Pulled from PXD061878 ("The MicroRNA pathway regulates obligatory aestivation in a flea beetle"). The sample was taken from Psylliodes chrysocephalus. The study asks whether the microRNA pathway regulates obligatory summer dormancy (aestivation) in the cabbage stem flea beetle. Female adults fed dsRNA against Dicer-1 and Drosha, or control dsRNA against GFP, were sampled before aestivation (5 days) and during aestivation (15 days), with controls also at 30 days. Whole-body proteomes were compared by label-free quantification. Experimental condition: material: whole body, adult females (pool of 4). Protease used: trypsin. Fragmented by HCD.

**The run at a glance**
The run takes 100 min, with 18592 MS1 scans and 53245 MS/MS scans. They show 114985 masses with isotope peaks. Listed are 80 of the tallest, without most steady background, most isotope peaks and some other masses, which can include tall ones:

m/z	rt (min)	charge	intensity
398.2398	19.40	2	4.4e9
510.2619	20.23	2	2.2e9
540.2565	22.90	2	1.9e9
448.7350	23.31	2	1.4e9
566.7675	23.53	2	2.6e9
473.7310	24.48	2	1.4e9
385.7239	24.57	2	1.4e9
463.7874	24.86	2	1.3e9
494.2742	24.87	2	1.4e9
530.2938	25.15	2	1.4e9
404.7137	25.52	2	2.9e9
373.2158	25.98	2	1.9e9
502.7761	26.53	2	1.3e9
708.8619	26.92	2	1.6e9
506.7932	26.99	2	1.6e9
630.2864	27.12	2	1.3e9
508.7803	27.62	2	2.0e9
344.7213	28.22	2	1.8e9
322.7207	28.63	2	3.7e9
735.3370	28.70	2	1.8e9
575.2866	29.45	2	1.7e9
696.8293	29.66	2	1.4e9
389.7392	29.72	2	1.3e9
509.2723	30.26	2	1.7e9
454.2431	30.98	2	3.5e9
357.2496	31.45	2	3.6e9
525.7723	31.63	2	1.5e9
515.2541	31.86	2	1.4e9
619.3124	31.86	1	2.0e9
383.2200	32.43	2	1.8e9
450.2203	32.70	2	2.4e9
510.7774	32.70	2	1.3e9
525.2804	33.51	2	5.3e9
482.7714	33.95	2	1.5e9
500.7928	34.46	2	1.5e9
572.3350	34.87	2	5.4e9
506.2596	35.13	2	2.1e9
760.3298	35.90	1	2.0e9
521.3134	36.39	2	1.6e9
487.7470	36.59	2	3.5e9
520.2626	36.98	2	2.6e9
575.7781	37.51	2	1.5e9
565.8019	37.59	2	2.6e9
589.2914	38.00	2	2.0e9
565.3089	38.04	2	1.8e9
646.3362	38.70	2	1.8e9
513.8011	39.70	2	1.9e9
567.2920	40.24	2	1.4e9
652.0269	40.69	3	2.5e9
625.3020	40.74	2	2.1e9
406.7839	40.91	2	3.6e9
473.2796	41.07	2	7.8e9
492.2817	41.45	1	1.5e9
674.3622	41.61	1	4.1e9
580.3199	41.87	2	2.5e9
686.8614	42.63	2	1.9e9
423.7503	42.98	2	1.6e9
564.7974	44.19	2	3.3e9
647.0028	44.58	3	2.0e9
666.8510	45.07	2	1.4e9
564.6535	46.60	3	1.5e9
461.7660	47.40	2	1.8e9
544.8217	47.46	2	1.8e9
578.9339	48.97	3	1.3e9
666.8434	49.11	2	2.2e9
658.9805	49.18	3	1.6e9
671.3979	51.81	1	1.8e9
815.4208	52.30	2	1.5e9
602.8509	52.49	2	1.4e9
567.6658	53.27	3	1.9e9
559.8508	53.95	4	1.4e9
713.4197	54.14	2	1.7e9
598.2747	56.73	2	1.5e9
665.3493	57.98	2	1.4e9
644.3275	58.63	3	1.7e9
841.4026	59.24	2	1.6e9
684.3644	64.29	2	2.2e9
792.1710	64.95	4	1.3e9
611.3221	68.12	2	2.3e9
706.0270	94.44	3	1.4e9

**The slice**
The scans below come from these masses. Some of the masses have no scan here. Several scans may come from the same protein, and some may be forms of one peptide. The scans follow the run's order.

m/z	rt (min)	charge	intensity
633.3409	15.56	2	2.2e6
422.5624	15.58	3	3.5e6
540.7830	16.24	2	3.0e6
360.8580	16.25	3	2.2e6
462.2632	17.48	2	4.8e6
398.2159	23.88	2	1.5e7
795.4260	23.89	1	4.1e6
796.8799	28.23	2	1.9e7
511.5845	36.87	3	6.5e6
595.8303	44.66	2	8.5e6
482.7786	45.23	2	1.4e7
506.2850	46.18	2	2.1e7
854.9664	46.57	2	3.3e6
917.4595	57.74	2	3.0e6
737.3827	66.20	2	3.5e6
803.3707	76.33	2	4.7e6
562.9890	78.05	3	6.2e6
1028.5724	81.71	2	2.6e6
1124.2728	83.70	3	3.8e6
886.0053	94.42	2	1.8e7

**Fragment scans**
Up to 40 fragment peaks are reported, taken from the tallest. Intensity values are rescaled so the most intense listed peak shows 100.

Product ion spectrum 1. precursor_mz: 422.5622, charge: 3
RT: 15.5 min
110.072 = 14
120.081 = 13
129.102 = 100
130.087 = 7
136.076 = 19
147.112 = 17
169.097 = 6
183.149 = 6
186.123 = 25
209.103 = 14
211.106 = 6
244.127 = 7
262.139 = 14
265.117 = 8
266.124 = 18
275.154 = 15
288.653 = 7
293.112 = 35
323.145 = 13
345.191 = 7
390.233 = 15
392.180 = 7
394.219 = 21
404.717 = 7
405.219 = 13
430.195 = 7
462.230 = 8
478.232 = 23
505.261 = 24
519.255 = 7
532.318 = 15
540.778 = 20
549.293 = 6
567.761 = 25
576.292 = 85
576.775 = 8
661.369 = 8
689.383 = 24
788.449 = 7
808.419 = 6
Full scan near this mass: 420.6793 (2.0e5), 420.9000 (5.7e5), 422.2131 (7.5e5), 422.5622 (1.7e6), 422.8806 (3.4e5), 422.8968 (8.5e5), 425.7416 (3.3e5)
ID: GKYEVLADKDK
ID confidence: 99%
Close rivals: n/a
Explained peaks:
y1-H2O: 129.102
y1-NH3: 130.087
immonium Y: 136.076
y1: 147.112
b2-NH3: 169.097
b2: 186.123
y2-H2O: 244.127
y2: 262.139
internal-YE-CO: 265.117
y5(2+): 288.653
internal-YE: 293.112
y6(2+): 345.191
y3: 390.233
internal-YEV: 392.180
internal-ADKD: 430.195
b4: 478.232
y4: 505.261
y9(2+): 540.778
y5: 576.292
y6: 689.383
y7: 788.449

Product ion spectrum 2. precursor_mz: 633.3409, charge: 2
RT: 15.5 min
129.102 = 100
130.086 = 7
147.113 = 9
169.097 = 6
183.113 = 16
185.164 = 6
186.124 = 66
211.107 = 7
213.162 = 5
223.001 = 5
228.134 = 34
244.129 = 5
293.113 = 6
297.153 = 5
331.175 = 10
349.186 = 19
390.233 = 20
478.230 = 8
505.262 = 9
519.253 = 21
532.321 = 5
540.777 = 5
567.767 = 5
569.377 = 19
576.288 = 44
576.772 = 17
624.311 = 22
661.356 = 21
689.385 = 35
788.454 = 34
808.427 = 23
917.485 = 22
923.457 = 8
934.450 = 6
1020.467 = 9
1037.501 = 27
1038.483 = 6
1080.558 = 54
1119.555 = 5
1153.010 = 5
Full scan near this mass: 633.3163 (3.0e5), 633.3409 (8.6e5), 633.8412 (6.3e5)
Same neutral mass as scan 1, in a different charge state and at about the same time. Recurring here: that scan's b4, y1, y3, y4, y5, y6, y7 and y9(2+).
ID: GKYEVLADKDK
ID confidence: 99%
Close rivals: n/a
Explained peaks:
y1-H2O: 129.102
y1-NH3: 130.086
y1: 147.113
b2-NH3: 169.097
internal-VL-CO: 185.164
b2: 186.124
internal-VL: 213.162
y2-H2O: 244.129
internal-YE: 293.113
b3-H2O: 331.175
b3: 349.186
y3: 390.233
b4: 478.230
y4: 505.262
y9(2+): 540.777
y5: 576.288
y6: 689.385
y7: 788.454
y8: 917.485
y9: 1080.558
b10: 1119.555

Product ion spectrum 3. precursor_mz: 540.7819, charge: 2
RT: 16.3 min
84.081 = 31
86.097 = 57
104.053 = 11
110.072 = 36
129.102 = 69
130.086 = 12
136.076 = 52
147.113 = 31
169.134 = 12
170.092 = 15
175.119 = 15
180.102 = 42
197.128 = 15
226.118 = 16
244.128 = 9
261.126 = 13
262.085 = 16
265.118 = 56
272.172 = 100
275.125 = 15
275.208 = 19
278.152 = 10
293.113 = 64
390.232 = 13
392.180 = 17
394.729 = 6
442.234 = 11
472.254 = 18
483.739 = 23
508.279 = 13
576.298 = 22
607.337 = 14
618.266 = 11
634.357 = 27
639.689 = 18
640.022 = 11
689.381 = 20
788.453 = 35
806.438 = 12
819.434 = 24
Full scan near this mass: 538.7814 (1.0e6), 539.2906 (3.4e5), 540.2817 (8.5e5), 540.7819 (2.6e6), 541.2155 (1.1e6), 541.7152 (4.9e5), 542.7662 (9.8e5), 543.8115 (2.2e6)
Against scan 1, this peptide measures about 185.12 Da lighter. The peaks in common include that scan's y1, y3, y6 and y7. Moved by the same mass: that scan's b4 to 293.113 (b2 here).
ID: YEVLADKDK
ID confidence: 99%
Close rivals: n/a
Explained peaks:
immonium K-NH3: 84.081
immonium L/I: 86.097
y1-H2O: 129.102
y1-NH3: 130.086
immonium Y: 136.076
y1: 147.113
y2-H2O: 244.128
a2: 265.118
b2: 293.113
y3: 390.232
b3: 392.180
y7(2+): 394.729
b5: 576.298
y6: 689.381
y7: 788.453
b7: 819.434

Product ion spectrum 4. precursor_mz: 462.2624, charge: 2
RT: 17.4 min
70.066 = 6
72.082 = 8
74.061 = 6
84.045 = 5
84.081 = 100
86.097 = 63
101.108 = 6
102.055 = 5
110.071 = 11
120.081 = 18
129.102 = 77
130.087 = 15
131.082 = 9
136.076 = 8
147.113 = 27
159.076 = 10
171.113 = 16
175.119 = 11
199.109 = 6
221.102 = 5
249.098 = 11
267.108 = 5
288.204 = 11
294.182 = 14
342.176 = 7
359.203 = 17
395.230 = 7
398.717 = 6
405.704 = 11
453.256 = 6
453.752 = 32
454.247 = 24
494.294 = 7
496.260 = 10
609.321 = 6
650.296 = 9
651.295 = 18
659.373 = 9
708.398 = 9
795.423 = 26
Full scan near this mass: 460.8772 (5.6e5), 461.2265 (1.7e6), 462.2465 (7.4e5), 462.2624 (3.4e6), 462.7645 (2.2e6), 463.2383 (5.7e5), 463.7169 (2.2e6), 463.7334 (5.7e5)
ID: KSVDVTFK
ID confidence: 99%
Close rivals: n/a
Explained peaks:
immonium V: 72.082
immonium T: 74.061
immonium K-NH3: 84.081
a1: 101.108
immonium F: 120.081
y1-H2O: 129.102
y1-NH3: 130.087
y1: 147.113
b2-NH3: 199.109
y2: 294.182
y3: 395.230
precursor-H2O(2+): 453.256
precursor-NH3(2+): 453.752
y4: 494.294
y5: 609.321
y6: 708.398
y7: 795.423

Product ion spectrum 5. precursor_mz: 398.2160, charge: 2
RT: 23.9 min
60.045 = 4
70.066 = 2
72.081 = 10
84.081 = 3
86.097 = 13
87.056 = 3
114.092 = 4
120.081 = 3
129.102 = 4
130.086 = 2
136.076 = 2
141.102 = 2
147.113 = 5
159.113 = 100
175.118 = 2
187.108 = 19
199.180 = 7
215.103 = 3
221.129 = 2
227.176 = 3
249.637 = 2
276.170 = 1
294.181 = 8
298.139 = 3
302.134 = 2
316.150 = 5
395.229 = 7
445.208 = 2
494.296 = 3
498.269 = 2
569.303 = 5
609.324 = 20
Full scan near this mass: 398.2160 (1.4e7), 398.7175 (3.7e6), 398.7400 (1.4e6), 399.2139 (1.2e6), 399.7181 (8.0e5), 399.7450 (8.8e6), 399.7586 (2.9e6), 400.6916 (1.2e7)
Against scan 4, this peptide measures about 128.09 Da lighter. Recurring here: scan 4's y1, y2, y3, y4 and y5.
ID: SVDVTFK
ID confidence: 99%
Close rivals: n/a
Explained peaks:
a1: 60.045
immonium V: 72.081
immonium K-NH3: 84.081
immonium F: 120.081
y1-H2O: 129.102
y1-NH3: 130.086
y1: 147.113
a2: 159.113
b2: 187.108
internal-VD: 215.103
y2-H2O: 276.170
y2: 294.181
internal-DVT-H2O: 298.139
b3: 302.134
internal-DVT: 316.150
y3: 395.229
y4: 494.296
y5: 609.324

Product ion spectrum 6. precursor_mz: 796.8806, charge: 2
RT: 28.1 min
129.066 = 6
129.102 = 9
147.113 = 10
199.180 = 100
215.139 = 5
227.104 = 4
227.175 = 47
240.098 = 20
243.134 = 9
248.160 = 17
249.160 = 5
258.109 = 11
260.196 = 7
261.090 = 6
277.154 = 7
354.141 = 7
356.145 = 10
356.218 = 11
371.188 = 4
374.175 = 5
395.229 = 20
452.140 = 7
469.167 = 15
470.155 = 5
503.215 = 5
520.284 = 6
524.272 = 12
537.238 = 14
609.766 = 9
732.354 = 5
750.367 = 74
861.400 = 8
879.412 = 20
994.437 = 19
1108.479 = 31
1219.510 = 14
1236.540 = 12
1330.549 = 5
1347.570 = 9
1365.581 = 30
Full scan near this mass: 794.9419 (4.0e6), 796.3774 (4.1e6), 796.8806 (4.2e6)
ID: unassigned

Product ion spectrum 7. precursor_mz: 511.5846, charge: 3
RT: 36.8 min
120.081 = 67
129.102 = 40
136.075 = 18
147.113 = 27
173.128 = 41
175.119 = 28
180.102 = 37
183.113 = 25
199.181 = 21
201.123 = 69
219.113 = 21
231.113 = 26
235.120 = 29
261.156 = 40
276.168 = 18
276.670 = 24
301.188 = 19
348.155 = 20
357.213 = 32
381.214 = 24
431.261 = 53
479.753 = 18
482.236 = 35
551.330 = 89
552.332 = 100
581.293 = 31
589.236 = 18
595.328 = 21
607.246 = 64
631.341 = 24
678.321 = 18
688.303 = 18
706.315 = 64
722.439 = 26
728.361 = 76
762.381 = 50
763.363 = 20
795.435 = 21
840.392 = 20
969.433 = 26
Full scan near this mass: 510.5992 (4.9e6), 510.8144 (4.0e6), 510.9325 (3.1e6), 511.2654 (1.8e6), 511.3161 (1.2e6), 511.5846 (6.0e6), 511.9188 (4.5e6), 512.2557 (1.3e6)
ID: HPEENVVFAEFSK
ID confidence: 99%
Close rivals: n/a
Explained peaks:
immonium F: 120.081
y1-H2O: 129.102
y1: 147.113
b2: 235.120
internal-FAE: 348.155
y3: 381.214
y5: 581.293
b5-H2O: 589.236
b5: 607.246
a6: 678.321
b6-H2O: 688.303
b6: 706.315
y6: 728.361

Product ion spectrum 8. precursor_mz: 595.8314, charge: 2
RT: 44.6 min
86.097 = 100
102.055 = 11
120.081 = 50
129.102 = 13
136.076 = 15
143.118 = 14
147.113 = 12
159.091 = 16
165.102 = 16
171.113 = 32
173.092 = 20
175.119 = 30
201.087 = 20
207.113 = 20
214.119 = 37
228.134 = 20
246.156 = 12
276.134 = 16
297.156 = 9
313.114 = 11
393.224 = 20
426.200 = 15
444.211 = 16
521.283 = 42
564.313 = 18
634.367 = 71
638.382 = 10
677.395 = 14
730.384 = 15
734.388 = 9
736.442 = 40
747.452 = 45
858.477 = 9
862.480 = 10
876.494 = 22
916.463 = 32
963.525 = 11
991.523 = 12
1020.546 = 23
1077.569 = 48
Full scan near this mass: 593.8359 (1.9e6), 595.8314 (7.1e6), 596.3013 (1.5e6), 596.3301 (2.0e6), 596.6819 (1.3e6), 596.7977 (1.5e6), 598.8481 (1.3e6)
ID: LGGSEIIQFAR
ID confidence: 99%
Close rivals: n/a
Explained peaks:
immonium L/I: 86.097
immonium E: 102.055
immonium F: 120.081
a2: 143.118
b2: 171.113
y1: 175.119
b3: 228.134
y2: 246.156
internal-QF: 276.134
b4-H2O: 297.156
y3: 393.224
b5-H2O: 426.200
b5: 444.211
y4: 521.283
y5: 634.367
y6: 747.452
y7-H2O: 858.477
y7: 876.494
y8: 963.525
y9: 1020.546
y10: 1077.569

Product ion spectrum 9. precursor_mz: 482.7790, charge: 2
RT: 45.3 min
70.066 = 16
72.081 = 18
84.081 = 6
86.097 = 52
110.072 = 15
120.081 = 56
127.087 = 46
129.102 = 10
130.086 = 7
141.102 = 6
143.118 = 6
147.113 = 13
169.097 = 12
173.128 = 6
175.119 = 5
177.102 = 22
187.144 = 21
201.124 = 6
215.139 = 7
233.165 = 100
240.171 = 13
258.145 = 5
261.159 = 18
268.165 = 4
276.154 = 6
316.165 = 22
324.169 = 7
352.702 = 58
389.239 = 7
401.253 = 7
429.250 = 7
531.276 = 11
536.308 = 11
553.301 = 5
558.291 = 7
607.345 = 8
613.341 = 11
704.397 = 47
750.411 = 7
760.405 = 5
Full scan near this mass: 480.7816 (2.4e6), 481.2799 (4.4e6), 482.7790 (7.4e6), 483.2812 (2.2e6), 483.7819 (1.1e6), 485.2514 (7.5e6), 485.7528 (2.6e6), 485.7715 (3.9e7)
ID: FIPAFIEK
ID confidence: 99%
Close rivals: n/a
Explained peaks:
immonium P: 70.066
immonium K-NH3: 84.081
immonium L/I: 86.097
immonium F: 120.081
y1-H2O: 129.102
y1-NH3: 130.086
internal-PA-CO: 141.102
y1: 147.113
internal-PA: 169.097
a2: 233.165
y2-H2O: 258.145
b2: 261.159
y2: 276.154
internal-PAF: 316.165
y6(2+): 352.702
y3: 389.239
a4: 401.253
b4: 429.250
y4: 536.308
internal-PAFIE: 558.291
y5: 607.345
y6: 704.397

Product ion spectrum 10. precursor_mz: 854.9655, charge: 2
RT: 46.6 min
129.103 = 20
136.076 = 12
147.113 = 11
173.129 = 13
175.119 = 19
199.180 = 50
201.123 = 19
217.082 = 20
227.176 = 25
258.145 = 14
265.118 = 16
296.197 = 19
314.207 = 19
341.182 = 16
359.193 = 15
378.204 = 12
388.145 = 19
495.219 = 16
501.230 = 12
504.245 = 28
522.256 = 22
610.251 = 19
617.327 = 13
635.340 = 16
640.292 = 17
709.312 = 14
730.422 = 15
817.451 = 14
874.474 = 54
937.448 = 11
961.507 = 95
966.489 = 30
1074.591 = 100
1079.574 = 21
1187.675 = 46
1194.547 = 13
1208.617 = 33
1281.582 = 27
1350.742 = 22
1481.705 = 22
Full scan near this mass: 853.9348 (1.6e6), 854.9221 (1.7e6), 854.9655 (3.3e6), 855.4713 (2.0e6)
ID: TGVTYILSGSSQQVIR
ID confidence: 99%
Close rivals: n/a
Explained peaks:
immonium Y: 136.076
internal-VT-CO: 173.129
y1: 175.119
internal-IL-CO: 199.180
internal-VT: 201.123
internal-IL: 227.176
b3: 258.145
internal-TY: 265.118
internal-ILS-H2O: 296.197
internal-ILS: 314.207
b4-H2O: 341.182
b4: 359.193
internal-TYI: 378.204
b5-H2O: 504.245
b5: 522.256
b6-H2O: 617.327
b6: 635.340
y6: 730.422
y7: 817.451
y8: 874.474
y9: 961.507
y10: 1074.591
y11: 1187.675
y12: 1350.742
Likely co-fragmented peptide: SEGNIEIINVDYNTK, charge 2, m/z 854.92; its peaks: y1 147.113, b2 217.082, b4 388.145, b5 501.230, y5 640.292, y8 966.489, y9 1079.574, y10 1208.617

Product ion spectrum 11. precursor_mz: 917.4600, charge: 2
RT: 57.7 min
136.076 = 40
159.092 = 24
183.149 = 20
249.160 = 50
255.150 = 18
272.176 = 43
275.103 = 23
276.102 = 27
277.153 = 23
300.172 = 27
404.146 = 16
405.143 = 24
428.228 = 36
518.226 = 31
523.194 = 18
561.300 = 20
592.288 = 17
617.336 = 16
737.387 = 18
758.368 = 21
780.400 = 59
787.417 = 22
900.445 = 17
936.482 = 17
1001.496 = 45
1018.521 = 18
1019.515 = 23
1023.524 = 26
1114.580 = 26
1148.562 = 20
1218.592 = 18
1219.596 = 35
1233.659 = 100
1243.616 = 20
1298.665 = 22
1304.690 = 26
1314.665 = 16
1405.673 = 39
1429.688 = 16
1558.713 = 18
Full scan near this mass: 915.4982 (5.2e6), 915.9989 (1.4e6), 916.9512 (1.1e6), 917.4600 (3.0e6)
ID: WLQWAETLQDTQNAK at M+2
ID confidence: 50%
Close rivals: WLQWAETLQ(deam)DTQNAK at M+1 [15%]
The 1 Da shift has two readings: isotope or deamidation.
Explained peaks (top candidate):
immonium W: 159.092
a2: 272.176
b2: 300.172
b3: 428.228
y5: 561.300
y13-NH3(2+): 758.368
y8-NH3: 900.445
y9-NH3: 1001.496
y9: 1018.521
y9 M+1: 1019.515
y11: 1218.592
y11 M+1: 1219.596

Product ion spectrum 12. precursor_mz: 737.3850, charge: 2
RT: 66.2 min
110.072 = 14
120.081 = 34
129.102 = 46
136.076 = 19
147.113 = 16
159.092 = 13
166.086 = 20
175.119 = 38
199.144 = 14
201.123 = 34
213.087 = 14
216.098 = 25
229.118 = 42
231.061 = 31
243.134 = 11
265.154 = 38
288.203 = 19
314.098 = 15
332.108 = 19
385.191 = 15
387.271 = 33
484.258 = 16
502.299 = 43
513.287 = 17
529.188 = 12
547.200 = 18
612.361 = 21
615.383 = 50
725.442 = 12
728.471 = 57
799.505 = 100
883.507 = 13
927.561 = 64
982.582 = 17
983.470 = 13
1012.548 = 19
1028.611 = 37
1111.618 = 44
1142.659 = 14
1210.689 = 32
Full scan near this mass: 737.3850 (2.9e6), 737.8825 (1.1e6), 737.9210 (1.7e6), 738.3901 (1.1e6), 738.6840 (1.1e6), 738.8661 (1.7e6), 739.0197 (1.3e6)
ID: DDTNTQALLDVIR
ID confidence: 90%
Close rivals: n/a
Explained peaks:
y1: 175.119
internal-LD-CO: 201.123
internal-TN: 216.098
internal-LD: 229.118
b2: 231.061
y2: 288.203
b3-H2O: 314.098
b3: 332.108
y3: 387.271
y4: 502.299
b5-H2O: 529.188
b5: 547.200
y5: 615.383
y6: 728.471
y7: 799.505
y8: 927.561
y9: 1028.611
y10: 1142.659

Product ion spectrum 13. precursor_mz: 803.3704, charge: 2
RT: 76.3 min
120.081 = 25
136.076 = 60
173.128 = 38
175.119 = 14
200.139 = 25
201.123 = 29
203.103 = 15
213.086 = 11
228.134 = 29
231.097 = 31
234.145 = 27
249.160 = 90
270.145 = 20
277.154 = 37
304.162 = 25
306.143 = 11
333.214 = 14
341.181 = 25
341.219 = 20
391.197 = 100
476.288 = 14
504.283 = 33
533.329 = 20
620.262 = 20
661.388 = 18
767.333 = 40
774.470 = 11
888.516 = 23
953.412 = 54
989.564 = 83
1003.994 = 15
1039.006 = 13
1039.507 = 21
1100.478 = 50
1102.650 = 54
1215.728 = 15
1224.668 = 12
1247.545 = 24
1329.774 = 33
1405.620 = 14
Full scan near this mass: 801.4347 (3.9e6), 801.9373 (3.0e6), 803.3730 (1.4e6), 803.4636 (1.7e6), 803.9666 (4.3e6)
ID: SLSAFFWFSNDER
ID confidence: 99%
Close rivals: n/a
Explained peaks:
immonium F: 120.081
a2: 173.128
y1: 175.119
b2: 201.123
b3-H2O: 270.145
y2: 304.162
internal-SAF: 306.143
b4-H2O: 341.181
y5: 620.262
y6: 767.333
y7: 953.412
y8: 1100.478
y9: 1247.545
y11: 1405.620
Likely co-fragmented peptide: YINLLTNIQSLVSK, charge 2, m/z 803.47; its peaks: y2 234.145, b2 277.154, y3 333.214, b3 391.197, b4 504.283, y5 533.329, y6 661.388, y7 774.470, y8 888.516, y9 989.564, y10 1102.650, y11 1215.728, y12 1329.774

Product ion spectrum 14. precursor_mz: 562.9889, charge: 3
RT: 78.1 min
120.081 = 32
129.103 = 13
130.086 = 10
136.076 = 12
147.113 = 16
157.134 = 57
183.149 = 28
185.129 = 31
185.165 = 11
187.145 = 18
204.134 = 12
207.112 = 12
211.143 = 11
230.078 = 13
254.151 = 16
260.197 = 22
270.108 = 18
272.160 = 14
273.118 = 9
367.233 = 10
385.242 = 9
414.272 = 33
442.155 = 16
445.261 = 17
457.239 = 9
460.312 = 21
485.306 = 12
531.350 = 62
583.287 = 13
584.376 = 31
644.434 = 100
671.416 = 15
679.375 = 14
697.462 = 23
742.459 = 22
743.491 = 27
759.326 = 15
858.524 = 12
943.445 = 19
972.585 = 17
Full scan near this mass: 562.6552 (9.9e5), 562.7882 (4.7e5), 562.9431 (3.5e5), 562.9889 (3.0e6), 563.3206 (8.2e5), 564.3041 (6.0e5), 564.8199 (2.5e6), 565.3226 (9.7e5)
ID: ALSGQGSINDVIASILK at M+1
ID confidence: 99%
Close rivals: n/a
Explained peaks:
y1-H2O: 129.103
y1-NH3: 130.086
y1: 147.113
a2: 157.134
b2: 185.129
y3(2+): 187.145
internal-ND: 230.078
b3-H2O: 254.151
y2: 260.197
b3: 272.160
internal-SGQ: 273.118
internal-IASI: 385.242
b5: 457.239
y4: 460.312
y5: 531.350
b7-H2O: 583.287
y6: 644.434
y13(2+): 679.375
y7: 743.491
y8: 858.524
b10: 943.445
y9: 972.585

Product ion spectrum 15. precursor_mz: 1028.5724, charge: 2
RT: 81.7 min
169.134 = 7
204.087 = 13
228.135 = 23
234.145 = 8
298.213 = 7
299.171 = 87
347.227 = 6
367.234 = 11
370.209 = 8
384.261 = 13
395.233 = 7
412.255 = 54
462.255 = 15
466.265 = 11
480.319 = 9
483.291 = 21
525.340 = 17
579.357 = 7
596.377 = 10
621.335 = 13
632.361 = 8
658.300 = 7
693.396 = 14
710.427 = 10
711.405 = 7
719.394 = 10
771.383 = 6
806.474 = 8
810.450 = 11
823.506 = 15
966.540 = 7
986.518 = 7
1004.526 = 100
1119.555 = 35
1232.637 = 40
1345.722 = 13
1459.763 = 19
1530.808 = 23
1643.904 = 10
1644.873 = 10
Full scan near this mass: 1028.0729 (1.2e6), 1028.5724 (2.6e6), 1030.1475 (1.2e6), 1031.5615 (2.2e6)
ID: INALLANLLDPSTSGIDLSK at M+1
ID confidence: 99%
Close rivals: n/a
Explained peaks:
b2: 228.135
y2: 234.145
internal-ALL: 298.213
b3: 299.171
y3: 347.227
a4: 384.261
b4-NH3: 395.233
b4: 412.255
y4: 462.255
b5: 525.340
b6: 596.377
y6: 632.361
b7-NH3: 693.396
b7: 710.427
y7: 719.394
b8-NH3: 806.474
b8: 823.506
y10-H2O: 986.518
y10: 1004.526
y11: 1119.555
y12: 1232.637
y13: 1345.722
y14: 1459.763
y15: 1530.808

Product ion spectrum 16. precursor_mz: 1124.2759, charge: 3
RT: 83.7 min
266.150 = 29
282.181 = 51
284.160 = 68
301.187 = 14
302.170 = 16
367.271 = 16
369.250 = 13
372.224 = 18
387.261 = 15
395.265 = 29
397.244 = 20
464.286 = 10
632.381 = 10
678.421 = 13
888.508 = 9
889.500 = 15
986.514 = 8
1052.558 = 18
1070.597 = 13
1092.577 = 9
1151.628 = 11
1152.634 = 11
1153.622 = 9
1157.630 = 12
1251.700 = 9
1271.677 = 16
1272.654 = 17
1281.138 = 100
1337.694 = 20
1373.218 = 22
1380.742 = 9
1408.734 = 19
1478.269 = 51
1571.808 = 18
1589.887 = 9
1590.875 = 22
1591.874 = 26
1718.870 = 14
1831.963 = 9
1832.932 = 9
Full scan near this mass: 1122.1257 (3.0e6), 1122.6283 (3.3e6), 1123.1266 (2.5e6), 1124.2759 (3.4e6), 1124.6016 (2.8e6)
ID: LTSLPIALPEMTSALLFYHNSPNQVFIAGPK at M+1
ID confidence: 99%
Close rivals: n/a
Explained peaks:
internal-PIA: 282.181
b3-H2O: 284.160
y3: 301.187
b3: 302.170
y4: 372.224
internal-LPIA: 395.265
b4-H2O: 397.244
y6: 632.381
b7-H2O: 678.421
y29(3+): 1052.558
y10: 1070.597
y11: 1157.630
y12: 1271.677
y23-NH3(2+): 1272.654
y23(2+): 1281.138
y24(2+): 1337.694
y25(2+): 1373.218
y13: 1408.734
y27(2+): 1478.269
y14: 1571.808
y15: 1718.870
y16: 1831.963

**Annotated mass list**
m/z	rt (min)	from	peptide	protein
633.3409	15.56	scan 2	GKYEVLADKDK	HMG box domain-containing protein (A0A9P0GC46)
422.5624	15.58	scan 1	GKYEVLADKDK	HMG box domain-containing protein (A0A9P0GC46)
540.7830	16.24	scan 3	YEVLADKDK	HMG box domain-containing protein (A0A9P0GC46)
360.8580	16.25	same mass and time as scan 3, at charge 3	YEVLADKDK	HMG box domain-containing protein (A0A9P0GC46)
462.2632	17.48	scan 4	KSVDVTFK	Uncharacterized protein (A0A9P0DFB6)
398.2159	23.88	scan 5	SVDVTFK	Uncharacterized protein (A0A9P0DFB6)
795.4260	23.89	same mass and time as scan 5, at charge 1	SVDVTFK	Uncharacterized protein (A0A9P0DFB6)
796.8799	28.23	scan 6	no label	-
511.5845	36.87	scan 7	HPEENVVFAEFSK	HMG box domain-containing protein (A0A9P0GC46)
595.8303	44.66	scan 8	LGGSEIIQFAR	Dolichol-phosphate mannosyltransferase subunit 1 (A0A9P0D6C0)
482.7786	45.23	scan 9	FIPAFIEK	Dolichol-phosphate mannosyltransferase subunit 1 (A0A9P0D6C0)
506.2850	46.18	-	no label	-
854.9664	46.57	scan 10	TGVTYILSGSSQQVIR	Uncharacterized protein (A0A9P0CCF4)
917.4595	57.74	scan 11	WLQWAETLQDTQNAK at M+2 (uncertain)	Spermatogenesis-associated protein 20-like TRX domain-containing protein (A0A9P0CKQ5), if the peptide is right
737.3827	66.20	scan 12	DDTNTQALLDVIR	Spermatogenesis-associated protein 20-like TRX domain-containing protein (A0A9P0CKQ5)
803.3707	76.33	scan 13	SLSAFFWFSNDER	HMG box domain-containing protein (A0A9P0GC46)
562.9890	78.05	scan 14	ALSGQGSINDVIASILK at M+1	Uncharacterized protein (A0A9P0CCF4)
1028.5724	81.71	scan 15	INALLANLLDPSTSGIDLSK at M+1	Uncharacterized protein (A0A9P0CCF4)
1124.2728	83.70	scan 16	LTSLPIALPEMTSALLFYHNSPNQVFIAGPK at M+1	Spermatogenesis-associated protein 20-like TRX domain-containing protein (A0A9P0CKQ5)
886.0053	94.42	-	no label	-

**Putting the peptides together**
- Scans 1, 2, 3, 7 and 13: 4 peptides of HMG box domain-containing protein (PSYICH_LOCUS7776, A0A9P0GC46). These scans cover residues 246-258, 318-330 and 362-372 of its 418 residues.
- Scans 4 and 5: 2 peptides of Uncharacterized protein (PSYICH_LOCUS15753, A0A9P0DFB6). These scans cover residues 18-25 of its 366 residues.
- Scans 8 and 9: 2 peptides of Dolichol-phosphate mannosyltransferase subunit 1 (PSYICH_LOCUS10998, A0A9P0D6C0). These scans cover residues 135-142 and 249-259 of its 268 residues.
- Scans 10, 14 and 15: 3 peptides of Uncharacterized protein (PSYICH_LOCUS576, A0A9P0CCF4). These scans cover residues 213-228, 336-355 and 428-444 of its 867 residues.
- Scans 12 and 16: 2 peptides of Spermatogenesis-associated protein 20-like TRX domain-containing protein (PSYICH_LOCUS1759, A0A9P0CKQ5). These scans cover residues 695-738 of its 809 residues. Scan 11 may belong here too.